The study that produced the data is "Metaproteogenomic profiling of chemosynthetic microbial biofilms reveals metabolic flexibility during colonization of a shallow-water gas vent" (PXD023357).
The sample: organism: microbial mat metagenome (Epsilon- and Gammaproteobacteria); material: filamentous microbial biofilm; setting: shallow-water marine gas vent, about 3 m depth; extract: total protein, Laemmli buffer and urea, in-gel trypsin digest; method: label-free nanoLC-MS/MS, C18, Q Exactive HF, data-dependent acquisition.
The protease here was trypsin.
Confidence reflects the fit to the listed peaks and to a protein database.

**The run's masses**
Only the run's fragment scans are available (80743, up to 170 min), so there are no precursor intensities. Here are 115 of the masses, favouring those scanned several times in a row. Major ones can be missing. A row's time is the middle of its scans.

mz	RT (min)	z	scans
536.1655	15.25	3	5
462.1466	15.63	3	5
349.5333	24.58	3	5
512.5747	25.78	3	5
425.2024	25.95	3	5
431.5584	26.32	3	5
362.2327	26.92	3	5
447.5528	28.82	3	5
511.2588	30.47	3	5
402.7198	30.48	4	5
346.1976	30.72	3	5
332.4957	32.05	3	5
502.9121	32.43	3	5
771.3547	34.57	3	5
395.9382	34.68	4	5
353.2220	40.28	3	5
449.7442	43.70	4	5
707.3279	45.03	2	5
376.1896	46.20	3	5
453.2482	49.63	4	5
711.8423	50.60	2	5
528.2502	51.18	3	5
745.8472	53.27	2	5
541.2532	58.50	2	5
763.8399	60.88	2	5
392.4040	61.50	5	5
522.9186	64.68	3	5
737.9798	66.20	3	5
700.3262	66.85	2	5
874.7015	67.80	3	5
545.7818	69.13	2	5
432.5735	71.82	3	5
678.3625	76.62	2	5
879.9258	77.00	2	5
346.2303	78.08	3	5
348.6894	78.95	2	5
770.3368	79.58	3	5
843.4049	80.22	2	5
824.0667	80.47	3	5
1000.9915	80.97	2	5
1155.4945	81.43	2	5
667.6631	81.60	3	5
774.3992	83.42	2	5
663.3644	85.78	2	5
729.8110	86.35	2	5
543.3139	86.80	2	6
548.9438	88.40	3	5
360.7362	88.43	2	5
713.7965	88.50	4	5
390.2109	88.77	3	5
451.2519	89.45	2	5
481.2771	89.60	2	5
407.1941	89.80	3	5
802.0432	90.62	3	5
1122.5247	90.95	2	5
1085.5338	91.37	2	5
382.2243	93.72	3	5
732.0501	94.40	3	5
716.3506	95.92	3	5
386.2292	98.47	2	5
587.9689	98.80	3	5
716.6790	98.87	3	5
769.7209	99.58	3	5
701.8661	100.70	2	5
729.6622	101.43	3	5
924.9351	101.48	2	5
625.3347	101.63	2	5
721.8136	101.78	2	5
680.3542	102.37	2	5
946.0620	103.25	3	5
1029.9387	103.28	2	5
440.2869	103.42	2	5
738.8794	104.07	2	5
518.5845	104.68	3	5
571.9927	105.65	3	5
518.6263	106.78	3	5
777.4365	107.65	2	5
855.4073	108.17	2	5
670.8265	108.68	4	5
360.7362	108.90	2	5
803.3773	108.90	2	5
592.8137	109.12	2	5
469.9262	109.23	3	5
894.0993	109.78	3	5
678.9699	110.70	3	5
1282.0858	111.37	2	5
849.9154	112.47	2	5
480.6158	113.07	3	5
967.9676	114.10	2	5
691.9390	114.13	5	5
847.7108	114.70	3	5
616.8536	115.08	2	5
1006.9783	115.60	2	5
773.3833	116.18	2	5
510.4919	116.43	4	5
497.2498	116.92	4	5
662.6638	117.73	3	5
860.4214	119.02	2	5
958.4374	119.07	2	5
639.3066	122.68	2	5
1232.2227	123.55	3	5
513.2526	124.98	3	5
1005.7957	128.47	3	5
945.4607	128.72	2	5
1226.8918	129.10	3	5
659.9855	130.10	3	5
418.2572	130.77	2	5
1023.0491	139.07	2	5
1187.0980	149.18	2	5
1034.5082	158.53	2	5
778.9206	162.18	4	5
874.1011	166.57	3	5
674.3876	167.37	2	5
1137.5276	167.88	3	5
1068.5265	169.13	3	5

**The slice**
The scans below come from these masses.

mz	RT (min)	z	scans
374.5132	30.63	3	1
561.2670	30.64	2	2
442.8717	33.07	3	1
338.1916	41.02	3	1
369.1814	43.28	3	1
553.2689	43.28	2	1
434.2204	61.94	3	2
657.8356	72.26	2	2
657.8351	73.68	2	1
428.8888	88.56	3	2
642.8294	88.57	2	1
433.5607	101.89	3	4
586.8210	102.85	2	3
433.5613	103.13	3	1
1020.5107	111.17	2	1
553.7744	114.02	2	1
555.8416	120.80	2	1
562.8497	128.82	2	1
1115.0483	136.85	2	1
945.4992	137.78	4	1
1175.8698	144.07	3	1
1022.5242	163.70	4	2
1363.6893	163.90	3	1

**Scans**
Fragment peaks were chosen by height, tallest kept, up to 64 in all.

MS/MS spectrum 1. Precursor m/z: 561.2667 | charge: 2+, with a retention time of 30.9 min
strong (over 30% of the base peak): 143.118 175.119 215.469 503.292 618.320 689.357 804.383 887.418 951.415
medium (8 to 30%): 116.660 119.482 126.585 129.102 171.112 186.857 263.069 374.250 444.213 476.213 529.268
Ions assigned:
| m/z | ion |
|---|---|
| 143.118 | a(2) |
| 171.112 | b(2) |
| 175.119 | y(1) |
| 263.069 | int(M(ox)D) |
| 374.250 | y(3) |
| 444.213 | y(8)-CH4SO^2+ |
| 476.213 | y(8)^2+ |
| 503.292 | y(4) |
| 529.268 | p-CH4SO^2+ |
| 618.320 | y(5) |
| 689.357 | y(6) |
| 804.383 | y(7) |
| 887.418 | y(8)-CH4SO |
| 951.415 | y(8) |
Candidates, best first:
- GLM(ox)DADEAKR	0.99

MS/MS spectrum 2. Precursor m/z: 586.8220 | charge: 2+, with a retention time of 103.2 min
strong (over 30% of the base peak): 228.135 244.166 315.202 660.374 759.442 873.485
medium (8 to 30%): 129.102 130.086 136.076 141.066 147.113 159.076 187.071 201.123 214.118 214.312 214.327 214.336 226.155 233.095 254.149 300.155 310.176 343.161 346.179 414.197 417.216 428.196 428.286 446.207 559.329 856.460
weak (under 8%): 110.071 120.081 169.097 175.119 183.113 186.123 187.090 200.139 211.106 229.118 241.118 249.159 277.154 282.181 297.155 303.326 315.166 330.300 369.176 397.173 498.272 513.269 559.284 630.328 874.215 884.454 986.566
Ions assigned:
| m/z | ion |
|---|---|
| 129.102 | y(1)-H2O |
| 130.086 | y(1)-NH3 |
| 147.113 | y(1) |
| 159.076 | a(2) |
| 169.097 | int(AP) |
| 183.113 | int(VT-H2O) |
| 186.123 | int(NV-CO) |
| 187.071 | b(2) |
| 200.139 | int(IN-CO) |
| 201.123 | int(VT) |
| 214.118 | int(NV) |
| 226.155 | y(2)-H2O |
| 228.135 | int(IN) |
| 229.118 | int(DI) |
| 233.095 | int(TM) |
| 244.166 | y(2) |
| 282.181 | int(IAP) |
| 297.155 | int(NVT-H2O) |
| 300.155 | b(3) |
| 315.166 | int(NVT) |
| 315.202 | y(3) |
| 343.161 | int(DIN) |
| 346.179 | int(TMI) |
| 397.173 | b(4)-NH3 |
| 414.197 | b(4) |
| 417.216 | int(TMIA) |
| 428.286 | y(4) |
| 446.207 | int(NVTM) |
| 513.269 | b(5) |
| 559.329 | y(5) |
| 660.374 | y(6) |
| 759.442 | y(7) |
| 856.460 | y(8)-NH3 |
| 873.485 | y(8) |
| 986.566 | y(9) |
Candidates, best first:
- ADINVTMIAPK	0.99

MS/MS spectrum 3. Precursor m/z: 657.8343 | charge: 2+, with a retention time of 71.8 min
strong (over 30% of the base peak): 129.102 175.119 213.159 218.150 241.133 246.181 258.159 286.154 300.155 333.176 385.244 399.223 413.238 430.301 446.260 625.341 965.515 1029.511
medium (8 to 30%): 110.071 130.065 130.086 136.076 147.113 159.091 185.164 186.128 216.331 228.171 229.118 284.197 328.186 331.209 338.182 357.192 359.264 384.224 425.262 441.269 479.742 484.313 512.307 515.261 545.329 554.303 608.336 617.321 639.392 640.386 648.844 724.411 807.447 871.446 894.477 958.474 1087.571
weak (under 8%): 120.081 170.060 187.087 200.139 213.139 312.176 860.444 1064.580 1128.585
Ions assigned:
| m/z | ion |
|---|---|
| 110.071 | immonium H |
| 159.091 | immonium W |
| 175.119 | y(1) |
| 258.159 | a(2) |
| 286.154 | b(2) |
| 312.176 | y(2) |
| 357.192 | b(3) |
| 413.238 | int(VAE(me)V) |
| 479.742 | y(8)^2+ |
| 515.261 | y(9)^2+ |
| 554.303 | y(4) |
| 625.341 | y(5) |
| 724.411 | y(6) |
| 807.447 | y(7)-CH4SO |
| 871.446 | y(7) |
| 894.477 | y(8)-CH4SO |
| 958.474 | y(8) |
| 965.515 | y(9)-CH4SO |
| 1029.511 | y(9) |
| 1064.580 | y(10)-CH4SO |
| 1128.585 | y(10) |
Candidates, best first:
- WVASM(ox)VAE(me)VHR	0.65
- something unlisted	0.35

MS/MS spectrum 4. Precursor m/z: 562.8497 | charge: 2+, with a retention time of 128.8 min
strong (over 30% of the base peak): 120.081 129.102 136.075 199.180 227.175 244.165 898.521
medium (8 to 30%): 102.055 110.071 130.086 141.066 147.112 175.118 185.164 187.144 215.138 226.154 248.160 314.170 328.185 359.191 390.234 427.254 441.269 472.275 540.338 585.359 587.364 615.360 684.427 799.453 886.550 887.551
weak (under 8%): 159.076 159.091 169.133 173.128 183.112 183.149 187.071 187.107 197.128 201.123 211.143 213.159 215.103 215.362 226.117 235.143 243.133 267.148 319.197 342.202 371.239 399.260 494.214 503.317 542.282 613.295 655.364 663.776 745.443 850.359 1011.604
Ions assigned: nothing assigned
Candidates, best first: unidentified

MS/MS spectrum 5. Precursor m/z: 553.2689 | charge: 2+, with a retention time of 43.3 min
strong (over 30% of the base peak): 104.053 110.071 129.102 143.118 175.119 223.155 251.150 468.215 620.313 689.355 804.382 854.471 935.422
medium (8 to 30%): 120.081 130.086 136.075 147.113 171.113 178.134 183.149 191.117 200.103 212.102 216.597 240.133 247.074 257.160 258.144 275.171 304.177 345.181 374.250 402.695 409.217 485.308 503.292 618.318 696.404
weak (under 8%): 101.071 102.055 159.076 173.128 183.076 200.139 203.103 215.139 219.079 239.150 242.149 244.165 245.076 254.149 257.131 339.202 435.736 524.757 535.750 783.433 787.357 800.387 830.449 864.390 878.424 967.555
Compared with scan 1, the neutral mass is about 16.00 Da lighter. The peaks in common include that scan's b(2), y(1), y(3), y(4), y(5), y(6) and y(7). Moved by the same mass, divided by the ion's charge: scan 1's y(8) to 935.422, y(8)^2+ to 468.215.
Ions assigned:
| m/z | ion |
|---|---|
| 102.055 | immonium E |
| 104.053 | immonium M |
| 143.118 | a(2) |
| 171.113 | b(2) |
| 175.119 | y(1) |
| 200.139 | int(AK) |
| 219.079 | int(MD-CO) |
| 245.076 | int(DE) |
| 247.074 | int(MD) |
| 345.181 | y(6)^2+ |
| 374.250 | y(3) |
| 402.695 | y(7)^2+ |
| 468.215 | y(8)^2+ |
| 503.292 | y(4) |
| 524.757 | y(9)^2+ |
| 618.318 | y(5) |
| 689.355 | y(6) |
| 787.357 | y(7)-NH3 |
| 804.382 | y(7) |
| 935.422 | y(8) |
Candidates, best first:
- GLMDADEAKR	0.99

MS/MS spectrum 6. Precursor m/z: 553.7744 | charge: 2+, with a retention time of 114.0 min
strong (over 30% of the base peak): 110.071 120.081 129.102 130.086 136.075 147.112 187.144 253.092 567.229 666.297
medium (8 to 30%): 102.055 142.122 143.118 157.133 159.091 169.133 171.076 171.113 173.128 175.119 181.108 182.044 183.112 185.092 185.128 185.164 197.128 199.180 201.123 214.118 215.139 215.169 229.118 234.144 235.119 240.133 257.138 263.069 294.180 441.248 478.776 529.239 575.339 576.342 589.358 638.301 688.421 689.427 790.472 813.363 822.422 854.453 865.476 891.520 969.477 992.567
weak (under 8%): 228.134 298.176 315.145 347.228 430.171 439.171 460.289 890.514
Ions assigned:
| m/z | ion |
|---|---|
| 110.071 | immonium H |
| 120.081 | immonium F |
| 129.102 | y(1)-H2O |
| 130.086 | y(1)-NH3 |
| 147.112 | y(1) |
| 159.091 | immonium W |
| 253.092 | b(2) |
| 294.180 | y(2) |
| 430.171 | int(DWQ) |
| 439.171 | b(3) |
| 441.248 | y(3) |
| 529.239 | int(DWQV) |
| 567.229 | b(4) |
| 638.301 | a(5) |
| 666.297 | b(5) |
| 813.363 | b(6) |
| 854.453 | y(6) |
| 969.477 | y(7) |
Candidates, best first:
- HDWQVFFK	0.99

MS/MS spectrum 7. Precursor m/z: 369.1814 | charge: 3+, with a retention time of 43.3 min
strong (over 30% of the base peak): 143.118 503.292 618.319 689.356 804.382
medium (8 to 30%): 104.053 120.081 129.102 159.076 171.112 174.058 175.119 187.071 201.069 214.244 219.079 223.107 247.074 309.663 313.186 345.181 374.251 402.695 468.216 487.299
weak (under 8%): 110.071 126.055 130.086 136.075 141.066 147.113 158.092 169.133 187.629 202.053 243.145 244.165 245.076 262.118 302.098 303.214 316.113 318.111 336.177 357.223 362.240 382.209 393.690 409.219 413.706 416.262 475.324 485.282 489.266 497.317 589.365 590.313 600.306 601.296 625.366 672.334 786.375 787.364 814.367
The same neutral mass as scan 5, at another charge and at about the same time. Shared peaks include that scan's y(3), y(4), y(5), y(6), y(6)^2+, y(7), y(7)^2+ and y(8)^2+.
Ions assigned:
| m/z | ion |
|---|---|
| 104.053 | immonium M |
| 143.118 | a(2) |
| 158.092 | y(1)-NH3 |
| 159.076 | int(DA-CO) |
| 171.112 | b(2) |
| 175.119 | y(1) |
| 187.071 | int(DA) |
| 187.629 | y(3)^2+ |
| 219.079 | int(MD-CO) |
| 243.145 | y(4)-H2O^2+ |
| 245.076 | int(DE) |
| 247.074 | int(MD) |
| 302.098 | int(DAD) |
| 303.214 | y(2) |
| 309.663 | y(5)^2+ |
| 316.113 | int(ADE) |
| 318.111 | int(MDA) |
| 336.177 | y(6)-H2O^2+ |
| 345.181 | y(6)^2+ |
| 357.223 | y(3)-NH3 |
| 374.251 | y(3) |
| 393.690 | y(7)-H2O^2+ |
| 402.695 | y(7)^2+ |
| 468.216 | y(8)^2+ |
| 485.282 | y(4)-H2O |
| 503.292 | y(4) |
| 600.306 | y(5)-H2O |
| 601.296 | y(5)-NH3 |
| 618.319 | y(5) |
| 672.334 | y(6)-NH3 |
| 689.356 | y(6) |
| 786.375 | y(7)-H2O |
| 787.364 | y(7)-NH3 |
| 804.382 | y(7) |
Candidates, best first:
- GLMDADEAKR	0.99

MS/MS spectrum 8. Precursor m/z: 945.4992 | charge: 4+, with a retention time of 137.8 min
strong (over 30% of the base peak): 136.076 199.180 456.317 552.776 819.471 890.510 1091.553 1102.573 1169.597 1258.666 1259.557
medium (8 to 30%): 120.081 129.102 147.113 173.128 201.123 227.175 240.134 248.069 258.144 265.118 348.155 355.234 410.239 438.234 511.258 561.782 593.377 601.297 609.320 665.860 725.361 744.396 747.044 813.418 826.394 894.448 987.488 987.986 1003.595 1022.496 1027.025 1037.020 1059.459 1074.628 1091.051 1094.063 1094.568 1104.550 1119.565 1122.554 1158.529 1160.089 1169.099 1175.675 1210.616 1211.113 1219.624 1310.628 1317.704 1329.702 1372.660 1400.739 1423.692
Ions assigned:
| m/z | ion |
|---|---|
| 120.081 | immonium F |
| 129.102 | y(1)-H2O |
| 136.076 | immonium Y |
| 147.113 | y(1) |
| 173.128 | int(VT-CO) |
| 201.123 | int(VT) |
| 240.134 | int(GVT-H2O) |
| 258.144 | int(GVT) |
| 265.118 | int(TY) |
| 410.239 | y(7)^2+ |
| 456.317 | y(4) |
| 552.776 | b(10)-NH3^2+ |
| 593.377 | y(5) |
| 813.418 | b(22)^3+ |
| 819.471 | y(7) |
| 890.510 | y(8) |
| 1003.595 | y(9) |
| 1022.496 | b(9) |
| 1027.025 | b(18)^2+ |
| 1074.628 | y(10) |
| 1091.051 | b(19)^2+ |
| 1091.553 | b(19)^2+ iso1 |
| 1119.565 | b(20)^2+ |
| 1160.089 | b(21)-H2O^2+ |
| 1169.099 | b(21)^2+ |
| 1169.597 | b(21)^2+ iso1 |
| 1175.675 | y(11) |
| 1210.616 | b(33)^3+ |
| 1211.113 | b(22)-NH3^2+ |
| 1219.624 | b(22)^2+ |
Candidates, best first:
- LGNKFEGFEVFTTRPDTIQGVTYTALAPEHPIVK with an M+3 precursor	0.90

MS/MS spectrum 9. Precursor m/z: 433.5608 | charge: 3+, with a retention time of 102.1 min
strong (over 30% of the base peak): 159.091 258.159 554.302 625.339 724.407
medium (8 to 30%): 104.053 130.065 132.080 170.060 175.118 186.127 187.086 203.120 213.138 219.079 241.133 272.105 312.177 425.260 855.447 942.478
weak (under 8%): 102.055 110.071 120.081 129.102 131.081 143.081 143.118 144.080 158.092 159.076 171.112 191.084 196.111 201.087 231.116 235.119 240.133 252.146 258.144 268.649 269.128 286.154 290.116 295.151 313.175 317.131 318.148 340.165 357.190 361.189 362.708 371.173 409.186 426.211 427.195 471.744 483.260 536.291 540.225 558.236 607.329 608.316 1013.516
Ions assigned: nothing assigned
Candidates, best first: not identified

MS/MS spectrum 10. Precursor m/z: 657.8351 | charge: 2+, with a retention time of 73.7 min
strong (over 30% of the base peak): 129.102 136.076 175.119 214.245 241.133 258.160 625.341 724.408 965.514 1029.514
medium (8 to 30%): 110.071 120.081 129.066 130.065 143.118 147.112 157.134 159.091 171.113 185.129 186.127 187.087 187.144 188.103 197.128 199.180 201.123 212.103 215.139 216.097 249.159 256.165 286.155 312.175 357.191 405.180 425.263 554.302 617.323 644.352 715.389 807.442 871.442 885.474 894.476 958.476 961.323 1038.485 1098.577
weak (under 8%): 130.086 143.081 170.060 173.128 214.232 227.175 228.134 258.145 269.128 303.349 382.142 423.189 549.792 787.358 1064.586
Ions assigned:
| m/z | ion |
|---|---|
| 110.071 | immonium H |
| 159.091 | immonium W |
| 175.119 | y(1) |
| 258.145 | int(VAS) |
| 258.160 | a(2) |
| 286.155 | b(2) |
| 312.175 | y(2) |
| 357.191 | b(3) |
| 405.180 | int(VASM(ox)) |
| 554.302 | y(4) |
| 625.341 | y(5) |
| 724.408 | y(6) |
| 807.442 | y(7)-CH4SO |
| 871.442 | y(7) |
| 894.476 | y(8)-CH4SO |
| 958.476 | y(8) |
| 965.514 | y(9)-CH4SO |
| 1029.514 | y(9) |
| 1064.586 | y(10)-CH4SO |
Candidates, best first:
- WVASM(ox)VAE(me)VHR	0.60
- something unlisted	0.40

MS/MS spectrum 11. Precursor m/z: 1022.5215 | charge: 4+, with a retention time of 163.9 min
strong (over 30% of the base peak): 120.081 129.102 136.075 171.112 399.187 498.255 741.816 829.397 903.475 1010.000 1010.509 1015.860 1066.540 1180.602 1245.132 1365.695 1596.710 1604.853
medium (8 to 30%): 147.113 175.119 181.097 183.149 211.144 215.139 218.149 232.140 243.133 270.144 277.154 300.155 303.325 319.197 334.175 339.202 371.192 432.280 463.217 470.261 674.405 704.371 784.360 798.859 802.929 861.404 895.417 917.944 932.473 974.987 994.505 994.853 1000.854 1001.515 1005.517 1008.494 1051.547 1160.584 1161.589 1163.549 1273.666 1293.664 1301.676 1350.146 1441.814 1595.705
Ions assigned:
| m/z | ion |
|---|---|
| 120.081 | immonium F |
| 129.102 | y(1)-H2O |
| 136.075 | immonium Y |
| 147.113 | y(1) |
| 218.149 | y(2) |
| 270.144 | int(PTA) |
| 300.155 | int(AEV) |
| 319.197 | y(3) |
| 399.187 | int(PTAE) |
| 432.280 | y(4) |
| 498.255 | int(PTAEV) |
| 674.405 | y(6) |
| 741.816 | b(12)^2+ |
| 802.929 | y(14)^2+ |
| 895.417 | b(7) |
| 903.475 | y(8) |
| 994.505 | y(18)-NH3^2+ |
| 1008.494 | b(8) |
| 1051.547 | y(19)^2+ |
| 1066.540 | y(9) |
| 1293.664 | y(11) |
| 1595.705 | b(13) |
| 1596.710 | b(13) iso1 |
| 1604.853 | y(14) |
Candidates, best first:
- FEDDLFKIDDEDLYLIPTAEVPLTNLYNDEILTAK with an M+1 precursor	0.90

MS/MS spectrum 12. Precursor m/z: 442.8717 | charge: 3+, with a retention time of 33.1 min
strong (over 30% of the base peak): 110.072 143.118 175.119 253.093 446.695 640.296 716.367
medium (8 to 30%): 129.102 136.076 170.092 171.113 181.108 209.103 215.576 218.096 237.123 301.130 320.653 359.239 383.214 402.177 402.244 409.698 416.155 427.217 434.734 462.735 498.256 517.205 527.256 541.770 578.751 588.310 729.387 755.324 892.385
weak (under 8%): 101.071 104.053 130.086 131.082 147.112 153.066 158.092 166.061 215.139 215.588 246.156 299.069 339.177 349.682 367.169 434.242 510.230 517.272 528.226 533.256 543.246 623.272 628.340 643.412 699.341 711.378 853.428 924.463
Ions assigned:
| m/z | ion |
|---|---|
| 110.072 | immonium H |
| 136.076 | immonium Y |
| 143.118 | a(2) |
| 158.092 | y(1)-NH3 |
| 171.113 | b(2) |
| 175.119 | y(1) |
| 181.108 | int(HA-CO) |
| 209.103 | int(HA) |
| 246.156 | y(2) |
| 253.093 | int(HD) |
| 301.130 | int(YH) |
| 320.653 | y(5)^2+ |
| 383.214 | y(3) |
| 402.177 | int(TYH) |
| 416.155 | int(YHD) |
| 446.695 | y(7)^2+ |
| 517.205 | int(TYHD) |
| 528.226 | y(8)^2+ |
| 543.246 | y(4) |
| 578.751 | y(9)^2+ |
| 623.272 | y(5)-NH3 |
| 640.296 | y(5) |
| 755.324 | y(6) |
| 892.385 | y(7) |
Candidates, best first:
- AVTYHDPC(cam)HAR	0.99

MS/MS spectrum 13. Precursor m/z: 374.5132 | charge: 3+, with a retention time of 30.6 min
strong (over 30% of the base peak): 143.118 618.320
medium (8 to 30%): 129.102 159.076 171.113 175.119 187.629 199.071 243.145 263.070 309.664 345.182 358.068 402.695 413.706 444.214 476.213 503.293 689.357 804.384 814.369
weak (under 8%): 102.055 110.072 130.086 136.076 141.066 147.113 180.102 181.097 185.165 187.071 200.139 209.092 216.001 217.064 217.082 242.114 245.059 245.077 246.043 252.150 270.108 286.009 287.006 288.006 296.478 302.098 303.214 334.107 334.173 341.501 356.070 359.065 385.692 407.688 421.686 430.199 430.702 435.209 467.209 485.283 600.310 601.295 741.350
The same neutral mass as scan 1, at another charge and at about the same time. Shared peaks include that scan's b(2), y(1), y(4), y(5), y(6), y(7) and y(8)^2+.
Ions assigned:
| m/z | ion |
|---|---|
| 102.055 | immonium E |
| 143.118 | a(2) |
| 159.076 | int(DA-CO) |
| 171.113 | b(2) |
| 175.119 | y(1) |
| 187.071 | int(DA) |
| 187.629 | y(3)^2+ |
| 200.139 | int(AK) |
| 217.082 | int(DE-CO) |
| 243.145 | y(4)-H2O^2+ |
| 245.077 | int(DE) |
| 252.150 | y(4)^2+ |
| 263.070 | int(M(ox)D) |
| 302.098 | int(DAD) |
| 303.214 | y(2) |
| 309.664 | y(5)^2+ |
| 334.107 | int(M(ox)DA) |
| 345.182 | y(6)^2+ |
| 402.695 | y(7)^2+ |
| 444.214 | y(8)-CH4SO^2+ |
| 467.209 | y(8)-H2O^2+ |
| 476.213 | y(8)^2+ |
| 485.283 | y(4)-H2O |
| 503.293 | y(4) |
| 600.310 | y(5)-H2O |
| 601.295 | y(5)-NH3 |
| 618.320 | y(5) |
| 689.357 | y(6) |
| 804.384 | y(7) |
Candidates, best first:
- GLM(ox)DADEAKR	0.99

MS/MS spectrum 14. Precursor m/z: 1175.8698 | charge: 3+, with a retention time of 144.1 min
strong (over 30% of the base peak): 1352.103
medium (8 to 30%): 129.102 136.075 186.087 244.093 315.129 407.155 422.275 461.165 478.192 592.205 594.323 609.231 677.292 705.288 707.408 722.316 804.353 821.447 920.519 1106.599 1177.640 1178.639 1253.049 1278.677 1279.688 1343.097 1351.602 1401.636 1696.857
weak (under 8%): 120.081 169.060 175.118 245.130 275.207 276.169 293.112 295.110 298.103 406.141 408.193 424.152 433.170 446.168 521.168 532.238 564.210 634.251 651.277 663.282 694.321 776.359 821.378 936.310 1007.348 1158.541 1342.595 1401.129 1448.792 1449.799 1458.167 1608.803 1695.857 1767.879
Ions assigned:
| m/z | ion |
|---|---|
| 120.081 | immonium F |
| 129.102 | y(1)-H2O |
| 136.075 | immonium Y |
| 275.207 | y(2) |
| 422.275 | y(3) |
| 446.168 | int(PTSC(cam)) |
| 594.323 | y(5) |
| 707.408 | y(6) |
| 821.447 | y(7) |
| 920.519 | y(8) |
| 1106.599 | y(9) |
| 1177.640 | y(10) |
| 1178.639 | y(10) iso1 |
| 1278.677 | y(11) |
| 1279.688 | y(11) iso1 |
| 1342.595 | y(24)-H2O^2+ |
| 1343.097 | y(24)-NH3^2+ |
| 1351.602 | y(24)^2+ |
| 1401.129 | y(25)^2+ |
| 1401.636 | y(25)^2+ iso1 |
| 1448.792 | y(13) |
| 1449.799 | y(13) iso1 |
| 1608.803 | y(14) |
| 1695.857 | y(15) |
| 1696.857 | y(15) iso1 |
Candidates, best first:
- ATEYM(ox)LVPTSC(cam)SNC(cam)EASC(cam)GLTAWVNIGDFKK	0.90

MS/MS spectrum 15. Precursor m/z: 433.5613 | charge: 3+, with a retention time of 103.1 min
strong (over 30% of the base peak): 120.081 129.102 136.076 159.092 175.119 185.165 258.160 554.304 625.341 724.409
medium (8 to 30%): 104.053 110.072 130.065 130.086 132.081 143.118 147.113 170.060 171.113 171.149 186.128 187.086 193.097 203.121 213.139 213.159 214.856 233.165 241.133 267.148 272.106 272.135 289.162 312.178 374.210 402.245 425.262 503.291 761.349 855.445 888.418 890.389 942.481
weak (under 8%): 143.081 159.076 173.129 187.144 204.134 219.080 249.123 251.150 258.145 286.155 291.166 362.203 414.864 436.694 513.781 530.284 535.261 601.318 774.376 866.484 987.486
Ions assigned: nothing assigned
Candidates, best first: none found

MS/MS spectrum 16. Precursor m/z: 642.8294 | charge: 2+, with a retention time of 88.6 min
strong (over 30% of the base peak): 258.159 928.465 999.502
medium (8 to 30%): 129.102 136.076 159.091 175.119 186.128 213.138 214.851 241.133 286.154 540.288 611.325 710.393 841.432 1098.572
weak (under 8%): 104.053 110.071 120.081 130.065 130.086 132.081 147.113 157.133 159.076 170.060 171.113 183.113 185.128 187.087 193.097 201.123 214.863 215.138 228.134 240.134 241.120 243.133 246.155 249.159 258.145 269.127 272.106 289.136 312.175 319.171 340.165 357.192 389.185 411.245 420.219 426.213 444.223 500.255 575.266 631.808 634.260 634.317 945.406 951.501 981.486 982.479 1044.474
Ions assigned:
| m/z | ion |
|---|---|
| 104.053 | immonium M |
| 110.071 | immonium H |
| 159.076 | int(AS) |
| 159.091 | immonium W |
| 171.113 | int(VA) |
| 175.119 | y(1) |
| 240.134 | int(VAS-H2O) |
| 258.145 | int(VAS) |
| 258.159 | a(2) |
| 286.154 | b(2) |
| 312.175 | y(2) |
| 357.192 | b(3) |
| 389.185 | int(VASM) |
| 411.245 | y(3) |
| 426.213 | b(4)-H2O |
| 444.223 | b(4) |
| 500.255 | y(9)^2+ |
| 540.288 | y(4) |
| 575.266 | b(5) |
| 611.325 | y(5) |
| 634.317 | p-NH3^2+ |
| 710.393 | y(6) |
| 841.432 | y(7) |
| 928.465 | y(8) |
| 981.486 | y(9)-H2O |
| 982.479 | y(9)-NH3 |
| 999.502 | y(9) |
| 1098.572 | y(10) |
Candidates, best first:
- WVASMVAEVHR	0.99

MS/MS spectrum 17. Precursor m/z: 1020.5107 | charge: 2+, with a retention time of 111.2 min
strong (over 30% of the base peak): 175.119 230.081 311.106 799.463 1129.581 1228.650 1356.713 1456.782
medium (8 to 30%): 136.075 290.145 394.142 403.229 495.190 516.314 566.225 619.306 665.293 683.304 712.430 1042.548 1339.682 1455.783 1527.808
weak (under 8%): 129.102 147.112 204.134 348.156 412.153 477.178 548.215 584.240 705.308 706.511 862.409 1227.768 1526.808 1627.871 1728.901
Ions assigned:
| m/z | ion |
|---|---|
| 136.075 | immonium Y |
| 175.119 | y(1) |
| 290.145 | y(2) |
| 311.106 | b(2) |
| 403.229 | y(3) |
| 516.314 | y(4) |
| 712.430 | y(6) |
| 799.463 | y(7) |
| 1042.548 | y(9) |
| 1129.581 | y(10) |
| 1228.650 | y(11) |
Candidates, best first:
- YM(ox)LEAVSVSNESPVLLDR with an M+2 precursor	0.99

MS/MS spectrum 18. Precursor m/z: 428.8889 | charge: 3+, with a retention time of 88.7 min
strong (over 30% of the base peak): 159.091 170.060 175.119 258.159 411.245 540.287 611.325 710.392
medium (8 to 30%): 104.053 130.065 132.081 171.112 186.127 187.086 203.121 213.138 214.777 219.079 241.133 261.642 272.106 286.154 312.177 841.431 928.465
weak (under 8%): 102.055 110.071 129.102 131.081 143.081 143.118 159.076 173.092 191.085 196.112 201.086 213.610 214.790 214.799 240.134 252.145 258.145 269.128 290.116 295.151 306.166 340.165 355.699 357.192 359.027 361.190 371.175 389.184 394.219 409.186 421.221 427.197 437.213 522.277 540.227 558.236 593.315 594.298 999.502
Same neutral mass as scan 16, at another charge and at about the same time. Recurring here: that scan's y(2), y(3), y(4), y(5), y(6), y(7), y(8) and y(9).
Ions assigned:
| m/z | ion |
|---|---|
| 102.055 | immonium E |
| 104.053 | immonium M |
| 110.071 | immonium H |
| 131.081 | int(AS-CO) |
| 143.118 | int(VA-CO) |
| 159.076 | int(AS) |
| 159.091 | immonium W |
| 171.112 | int(VA) |
| 173.092 | int(AE-CO) |
| 175.119 | y(1) |
| 191.085 | int(SM-CO) |
| 201.086 | int(AE) |
| 219.079 | int(SM) |
| 240.134 | int(VAS-H2O) |
| 258.145 | int(VAS) |
| 258.159 | a(2) |
| 261.642 | y(4)-H2O^2+ |
| 272.106 | int(ASM-H2O) |
| 286.154 | b(2) |
| 290.116 | int(ASM) |
| 295.151 | y(2)-NH3 |
| 306.166 | y(5)^2+ |
| 312.177 | y(2) |
| 355.699 | y(6)^2+ |
| 357.192 | b(3) |
| 389.184 | int(VASM) |
| 394.219 | y(3)-NH3 |
| 411.245 | y(3) |
| 421.221 | y(7)^2+ |
| 437.213 | int(AEVH) |
| 522.277 | y(4)-H2O |
| 540.287 | y(4) |
| 593.315 | y(5)-H2O |
| 594.298 | y(5)-NH3 |
| 611.325 | y(5) |
| 710.392 | y(6) |
| 841.431 | y(7) |
| 928.465 | y(8) |
| 999.502 | y(9) |
Candidates, best first:
- WVASMVAEVHR	0.99

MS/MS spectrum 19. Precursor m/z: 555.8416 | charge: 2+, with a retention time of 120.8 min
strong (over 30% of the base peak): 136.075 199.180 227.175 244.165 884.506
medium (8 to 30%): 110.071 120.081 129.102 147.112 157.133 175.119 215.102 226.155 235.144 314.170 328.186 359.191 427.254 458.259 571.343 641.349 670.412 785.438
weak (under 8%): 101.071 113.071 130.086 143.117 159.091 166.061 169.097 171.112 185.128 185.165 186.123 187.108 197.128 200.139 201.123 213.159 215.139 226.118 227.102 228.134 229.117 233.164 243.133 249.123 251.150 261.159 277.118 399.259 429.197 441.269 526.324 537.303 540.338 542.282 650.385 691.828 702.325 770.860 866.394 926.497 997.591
Ions assigned:
| m/z | ion |
|---|---|
| 129.102 | y(1)-H2O |
| 130.086 | y(1)-NH3 |
| 147.112 | y(1) |
| 185.165 | int(IV-CO) |
| 187.108 | int(VD-CO) |
| 199.180 | a(2) |
| 213.159 | int(IV) |
| 215.102 | int(VD) |
| 226.155 | y(2)-H2O |
| 227.175 | b(2) |
| 244.165 | y(2) |
| 314.170 | int(VDV) |
| 328.186 | int(IVD) |
| 359.191 | y(3) |
| 427.254 | int(IVDV) |
| 441.269 | b(4) |
| 458.259 | y(4) |
| 540.338 | b(5) |
| 571.343 | y(5) |
| 670.412 | y(6) |
| 785.438 | y(7) |
| 884.506 | y(8) |
| 997.591 | y(9) |
Candidates, best first:
- IIVDVLVDPK	0.99

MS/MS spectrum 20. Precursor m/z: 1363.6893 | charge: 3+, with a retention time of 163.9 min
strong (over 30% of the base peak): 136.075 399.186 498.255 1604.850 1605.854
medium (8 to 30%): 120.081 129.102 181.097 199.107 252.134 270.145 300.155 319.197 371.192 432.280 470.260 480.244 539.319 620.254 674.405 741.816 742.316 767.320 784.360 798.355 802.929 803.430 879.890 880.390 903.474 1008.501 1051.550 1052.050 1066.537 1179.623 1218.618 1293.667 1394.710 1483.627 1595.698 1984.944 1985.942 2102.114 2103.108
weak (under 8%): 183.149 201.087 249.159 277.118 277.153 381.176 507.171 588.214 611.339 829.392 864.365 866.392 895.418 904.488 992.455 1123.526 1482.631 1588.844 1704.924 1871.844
Ions assigned:
| m/z | ion |
|---|---|
| 120.081 | immonium F |
| 129.102 | y(1)-H2O |
| 136.075 | immonium Y |
| 181.097 | int(PT-H2O) |
| 199.107 | int(PT) |
| 201.087 | int(AE) |
| 249.159 | int(LY-CO) |
| 252.134 | int(PTA-H2O) |
| 270.145 | int(PTA) |
| 277.118 | b(2) |
| 277.153 | int(LY) |
| 300.155 | int(AEV) |
| 319.197 | y(3) |
| 399.186 | int(PTAE) |
| 432.280 | y(4) |
| 498.255 | int(PTAEV) |
| 507.171 | b(4) |
| 539.319 | int(PLTNL) |
| 620.254 | b(5) |
| 674.405 | y(6) |
| 741.816 | b(12)^2+ |
| 742.316 | b(12)^2+ iso1 |
| 767.320 | b(6) |
| 798.355 | b(13)^2+ |
| 802.929 | y(14)^2+ |
| 803.430 | y(14)^2+ iso1 |
| 879.890 | b(14)^2+ |
| 880.390 | b(14)^2+ iso1 |
| 895.418 | b(7) |
| 903.474 | y(8) |
| 1008.501 | b(8) |
| 1051.550 | y(19)^2+ |
| 1052.050 | y(19)^2+ iso1 |
| 1066.537 | y(9) |
| 1123.526 | b(9) |
| 1179.623 | y(10) |
| 1293.667 | y(11) |
| 1394.710 | y(12) |
| 1482.631 | b(12) |
| 1483.627 | b(12) iso1 |
| 1595.698 | b(13) |
| 1604.850 | y(14) |
| 1605.854 | y(14) iso1 |
| 1871.844 | b(15) |
| 1984.944 | b(16) |
| 1985.942 | b(16) iso1 |
| 2102.114 | y(19) |
| 2103.108 | y(19) iso1 |
Candidates, best first:
- FEDDLFKIDDEDLYLIPTAEVPLTNLYNDEILTAK with an M+3 precursor	0.99

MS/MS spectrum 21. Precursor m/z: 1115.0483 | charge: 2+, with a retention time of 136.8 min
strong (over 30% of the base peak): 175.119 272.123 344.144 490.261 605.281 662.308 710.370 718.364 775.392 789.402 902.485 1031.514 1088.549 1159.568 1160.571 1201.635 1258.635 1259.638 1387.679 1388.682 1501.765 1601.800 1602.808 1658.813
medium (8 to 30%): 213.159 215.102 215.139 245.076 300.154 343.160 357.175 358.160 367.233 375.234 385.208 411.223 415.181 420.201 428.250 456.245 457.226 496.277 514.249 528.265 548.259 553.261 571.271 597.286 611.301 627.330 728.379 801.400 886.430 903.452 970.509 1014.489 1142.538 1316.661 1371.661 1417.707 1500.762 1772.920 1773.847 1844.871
Ions assigned:
| m/z | ion |
|---|---|
| 175.119 | y(1) |
| 213.159 | int(VL) |
| 215.102 | int(DV) |
| 272.123 | b(3) |
| 300.154 | int(LAD) |
| 343.160 | int(GPST) |
| 357.175 | int(LADG) |
| 385.208 | b(4) |
| 415.181 | int(DLGE) |
| 420.201 | y(3) |
| 428.250 | a(5) |
| 456.245 | b(5) |
| 514.249 | int(PSTDL) |
| 548.259 | y(4) |
| 553.261 | b(6)-H2O |
| 571.271 | b(6) |
| 605.281 | y(5) |
| 718.364 | y(6) |
| 789.402 | y(7) |
| 801.400 | y(15)^2+ |
| 902.485 | y(8) |
| 1088.549 | y(10) |
| 1201.635 | y(11) |
| 1316.661 | y(12) |
| 1417.707 | y(13) |
| 1601.800 | y(15) |
| 1602.808 | y(15) iso1 |
| 1658.813 | y(16) |
| 1773.847 | y(17) |
| 1844.871 | y(18) |
Candidates, best first:
- GDVLADGPSTDLGELAIGQNMR	0.55
- GDVLADGPSTDLGELALGQNMR	0.45
The sequence fits with Ile and with Leu.

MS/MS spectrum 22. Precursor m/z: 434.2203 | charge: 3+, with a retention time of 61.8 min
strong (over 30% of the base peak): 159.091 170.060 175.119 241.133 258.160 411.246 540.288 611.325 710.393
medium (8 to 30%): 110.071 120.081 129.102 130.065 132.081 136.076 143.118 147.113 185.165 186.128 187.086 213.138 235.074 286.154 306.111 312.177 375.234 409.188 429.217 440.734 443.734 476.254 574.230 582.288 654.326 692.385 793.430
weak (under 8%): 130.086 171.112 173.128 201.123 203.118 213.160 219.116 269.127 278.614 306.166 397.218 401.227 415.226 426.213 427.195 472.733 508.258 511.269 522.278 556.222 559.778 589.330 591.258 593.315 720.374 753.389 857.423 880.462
Compared with scan 18, the neutral mass is about 15.99 Da heavier. Shared peaks include that scan's b(2), y(1), y(2), y(3), y(4), y(5), y(5)^2+ and y(6). Moved by the same mass, divided by the ion's charge: scan 18's y(7) to 857.423, y(7)^2+ to 429.217.
Ions assigned:
| m/z | ion |
|---|---|
| 110.071 | immonium H |
| 143.118 | int(VA-CO) |
| 159.091 | immonium W |
| 171.112 | int(VA) |
| 175.119 | y(1) |
| 235.074 | int(SM(ox)) |
| 258.160 | a(2) |
| 286.154 | b(2) |
| 306.111 | int(ASM(ox)) |
| 306.166 | y(5)^2+ |
| 312.177 | y(2) |
| 397.218 | y(7)-CH4SO^2+ |
| 411.246 | y(3) |
| 426.213 | b(4)-H2O |
| 429.217 | y(7)^2+ |
| 440.734 | y(8)-CH4SO^2+ |
| 472.733 | y(8)^2+ |
| 522.278 | y(4)-H2O |
| 540.288 | y(4) |
| 591.258 | b(5) |
| 593.315 | y(5)-H2O |
| 611.325 | y(5) |
| 692.385 | y(6)-H2O |
| 710.393 | y(6) |
| 793.430 | y(7)-CH4SO |
| 857.423 | y(7) |
| 880.462 | y(8)-CH4SO |
Candidates, best first:
- WVASM(ox)VAEVHR	0.99

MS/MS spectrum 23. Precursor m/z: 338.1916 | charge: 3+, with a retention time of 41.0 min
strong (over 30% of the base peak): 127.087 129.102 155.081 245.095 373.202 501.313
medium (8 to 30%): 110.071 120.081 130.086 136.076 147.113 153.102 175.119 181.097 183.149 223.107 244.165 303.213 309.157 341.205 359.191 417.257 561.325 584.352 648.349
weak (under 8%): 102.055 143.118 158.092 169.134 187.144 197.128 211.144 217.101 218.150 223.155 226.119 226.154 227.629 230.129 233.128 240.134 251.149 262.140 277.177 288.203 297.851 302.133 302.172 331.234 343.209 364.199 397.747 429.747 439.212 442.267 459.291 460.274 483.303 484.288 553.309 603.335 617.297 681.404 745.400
Ions assigned:
| m/z | ion |
|---|---|
| 127.087 | a(2) |
| 129.102 | y(1)-H2O |
| 130.086 | y(1)-NH3 |
| 147.113 | y(1) |
| 155.081 | b(2) |
| 303.213 | y(2) |
| 341.205 | y(6)-CH4SO^2+ |
| 364.199 | y(6)-H2O^2+ |
| 373.202 | y(6)^2+ |
| 397.747 | y(7)-CH4SO^2+ |
| 429.747 | y(7)^2+ |
| 483.303 | y(4)-H2O |
| 484.288 | y(4)-NH3 |
| 501.313 | y(4) |
| 584.352 | y(5)-CH4SO |
| 648.349 | y(5) |
| 681.404 | y(6)-CH4SO |
| 745.400 | y(6) |
Candidates, best first:
- GPIPM(ox)PTRK	0.99

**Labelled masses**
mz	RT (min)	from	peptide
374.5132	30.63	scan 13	GLM(ox)DADEAKR
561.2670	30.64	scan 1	GLM(ox)DADEAKR
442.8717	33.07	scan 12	AVTYHDPC(cam)HAR
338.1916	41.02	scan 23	GPIPM(ox)PTRK
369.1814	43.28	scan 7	GLMDADEAKR
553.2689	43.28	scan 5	GLMDADEAKR
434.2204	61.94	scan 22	WVASM(ox)VAEVHR
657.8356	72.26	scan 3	WVASM(ox)VAE(me)VHR (uncertain)
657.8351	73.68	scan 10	WVASM(ox)VAE(me)VHR (uncertain)
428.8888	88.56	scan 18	WVASMVAEVHR
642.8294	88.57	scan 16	WVASMVAEVHR
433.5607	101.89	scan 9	no label
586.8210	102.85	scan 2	ADINVTMIAPK
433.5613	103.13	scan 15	no label
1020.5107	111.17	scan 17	YM(ox)LEAVSVSNESPVLLDR with an M+2 precursor
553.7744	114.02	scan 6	HDWQVFFK
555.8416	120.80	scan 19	IIVDVLVDPK
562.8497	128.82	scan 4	no label
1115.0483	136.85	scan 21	GDVLADGPSTDLGELAIGQNMR (I or L uncertain)
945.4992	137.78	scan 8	LGNKFEGFEVFTTRPDTIQGVTYTALAPEHPIVK with an M+3 precursor
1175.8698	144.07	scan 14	ATEYM(ox)LVPTSC(cam)SNC(cam)EASC(cam)GLTAWVNIGDFKK
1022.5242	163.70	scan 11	FEDDLFKIDDEDLYLIPTAEVPLTNLYNDEILTAK with an M+1 precursor
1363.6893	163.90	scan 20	FEDDLFKIDDEDLYLIPTAEVPLTNLYNDEILTAK with an M+3 precursor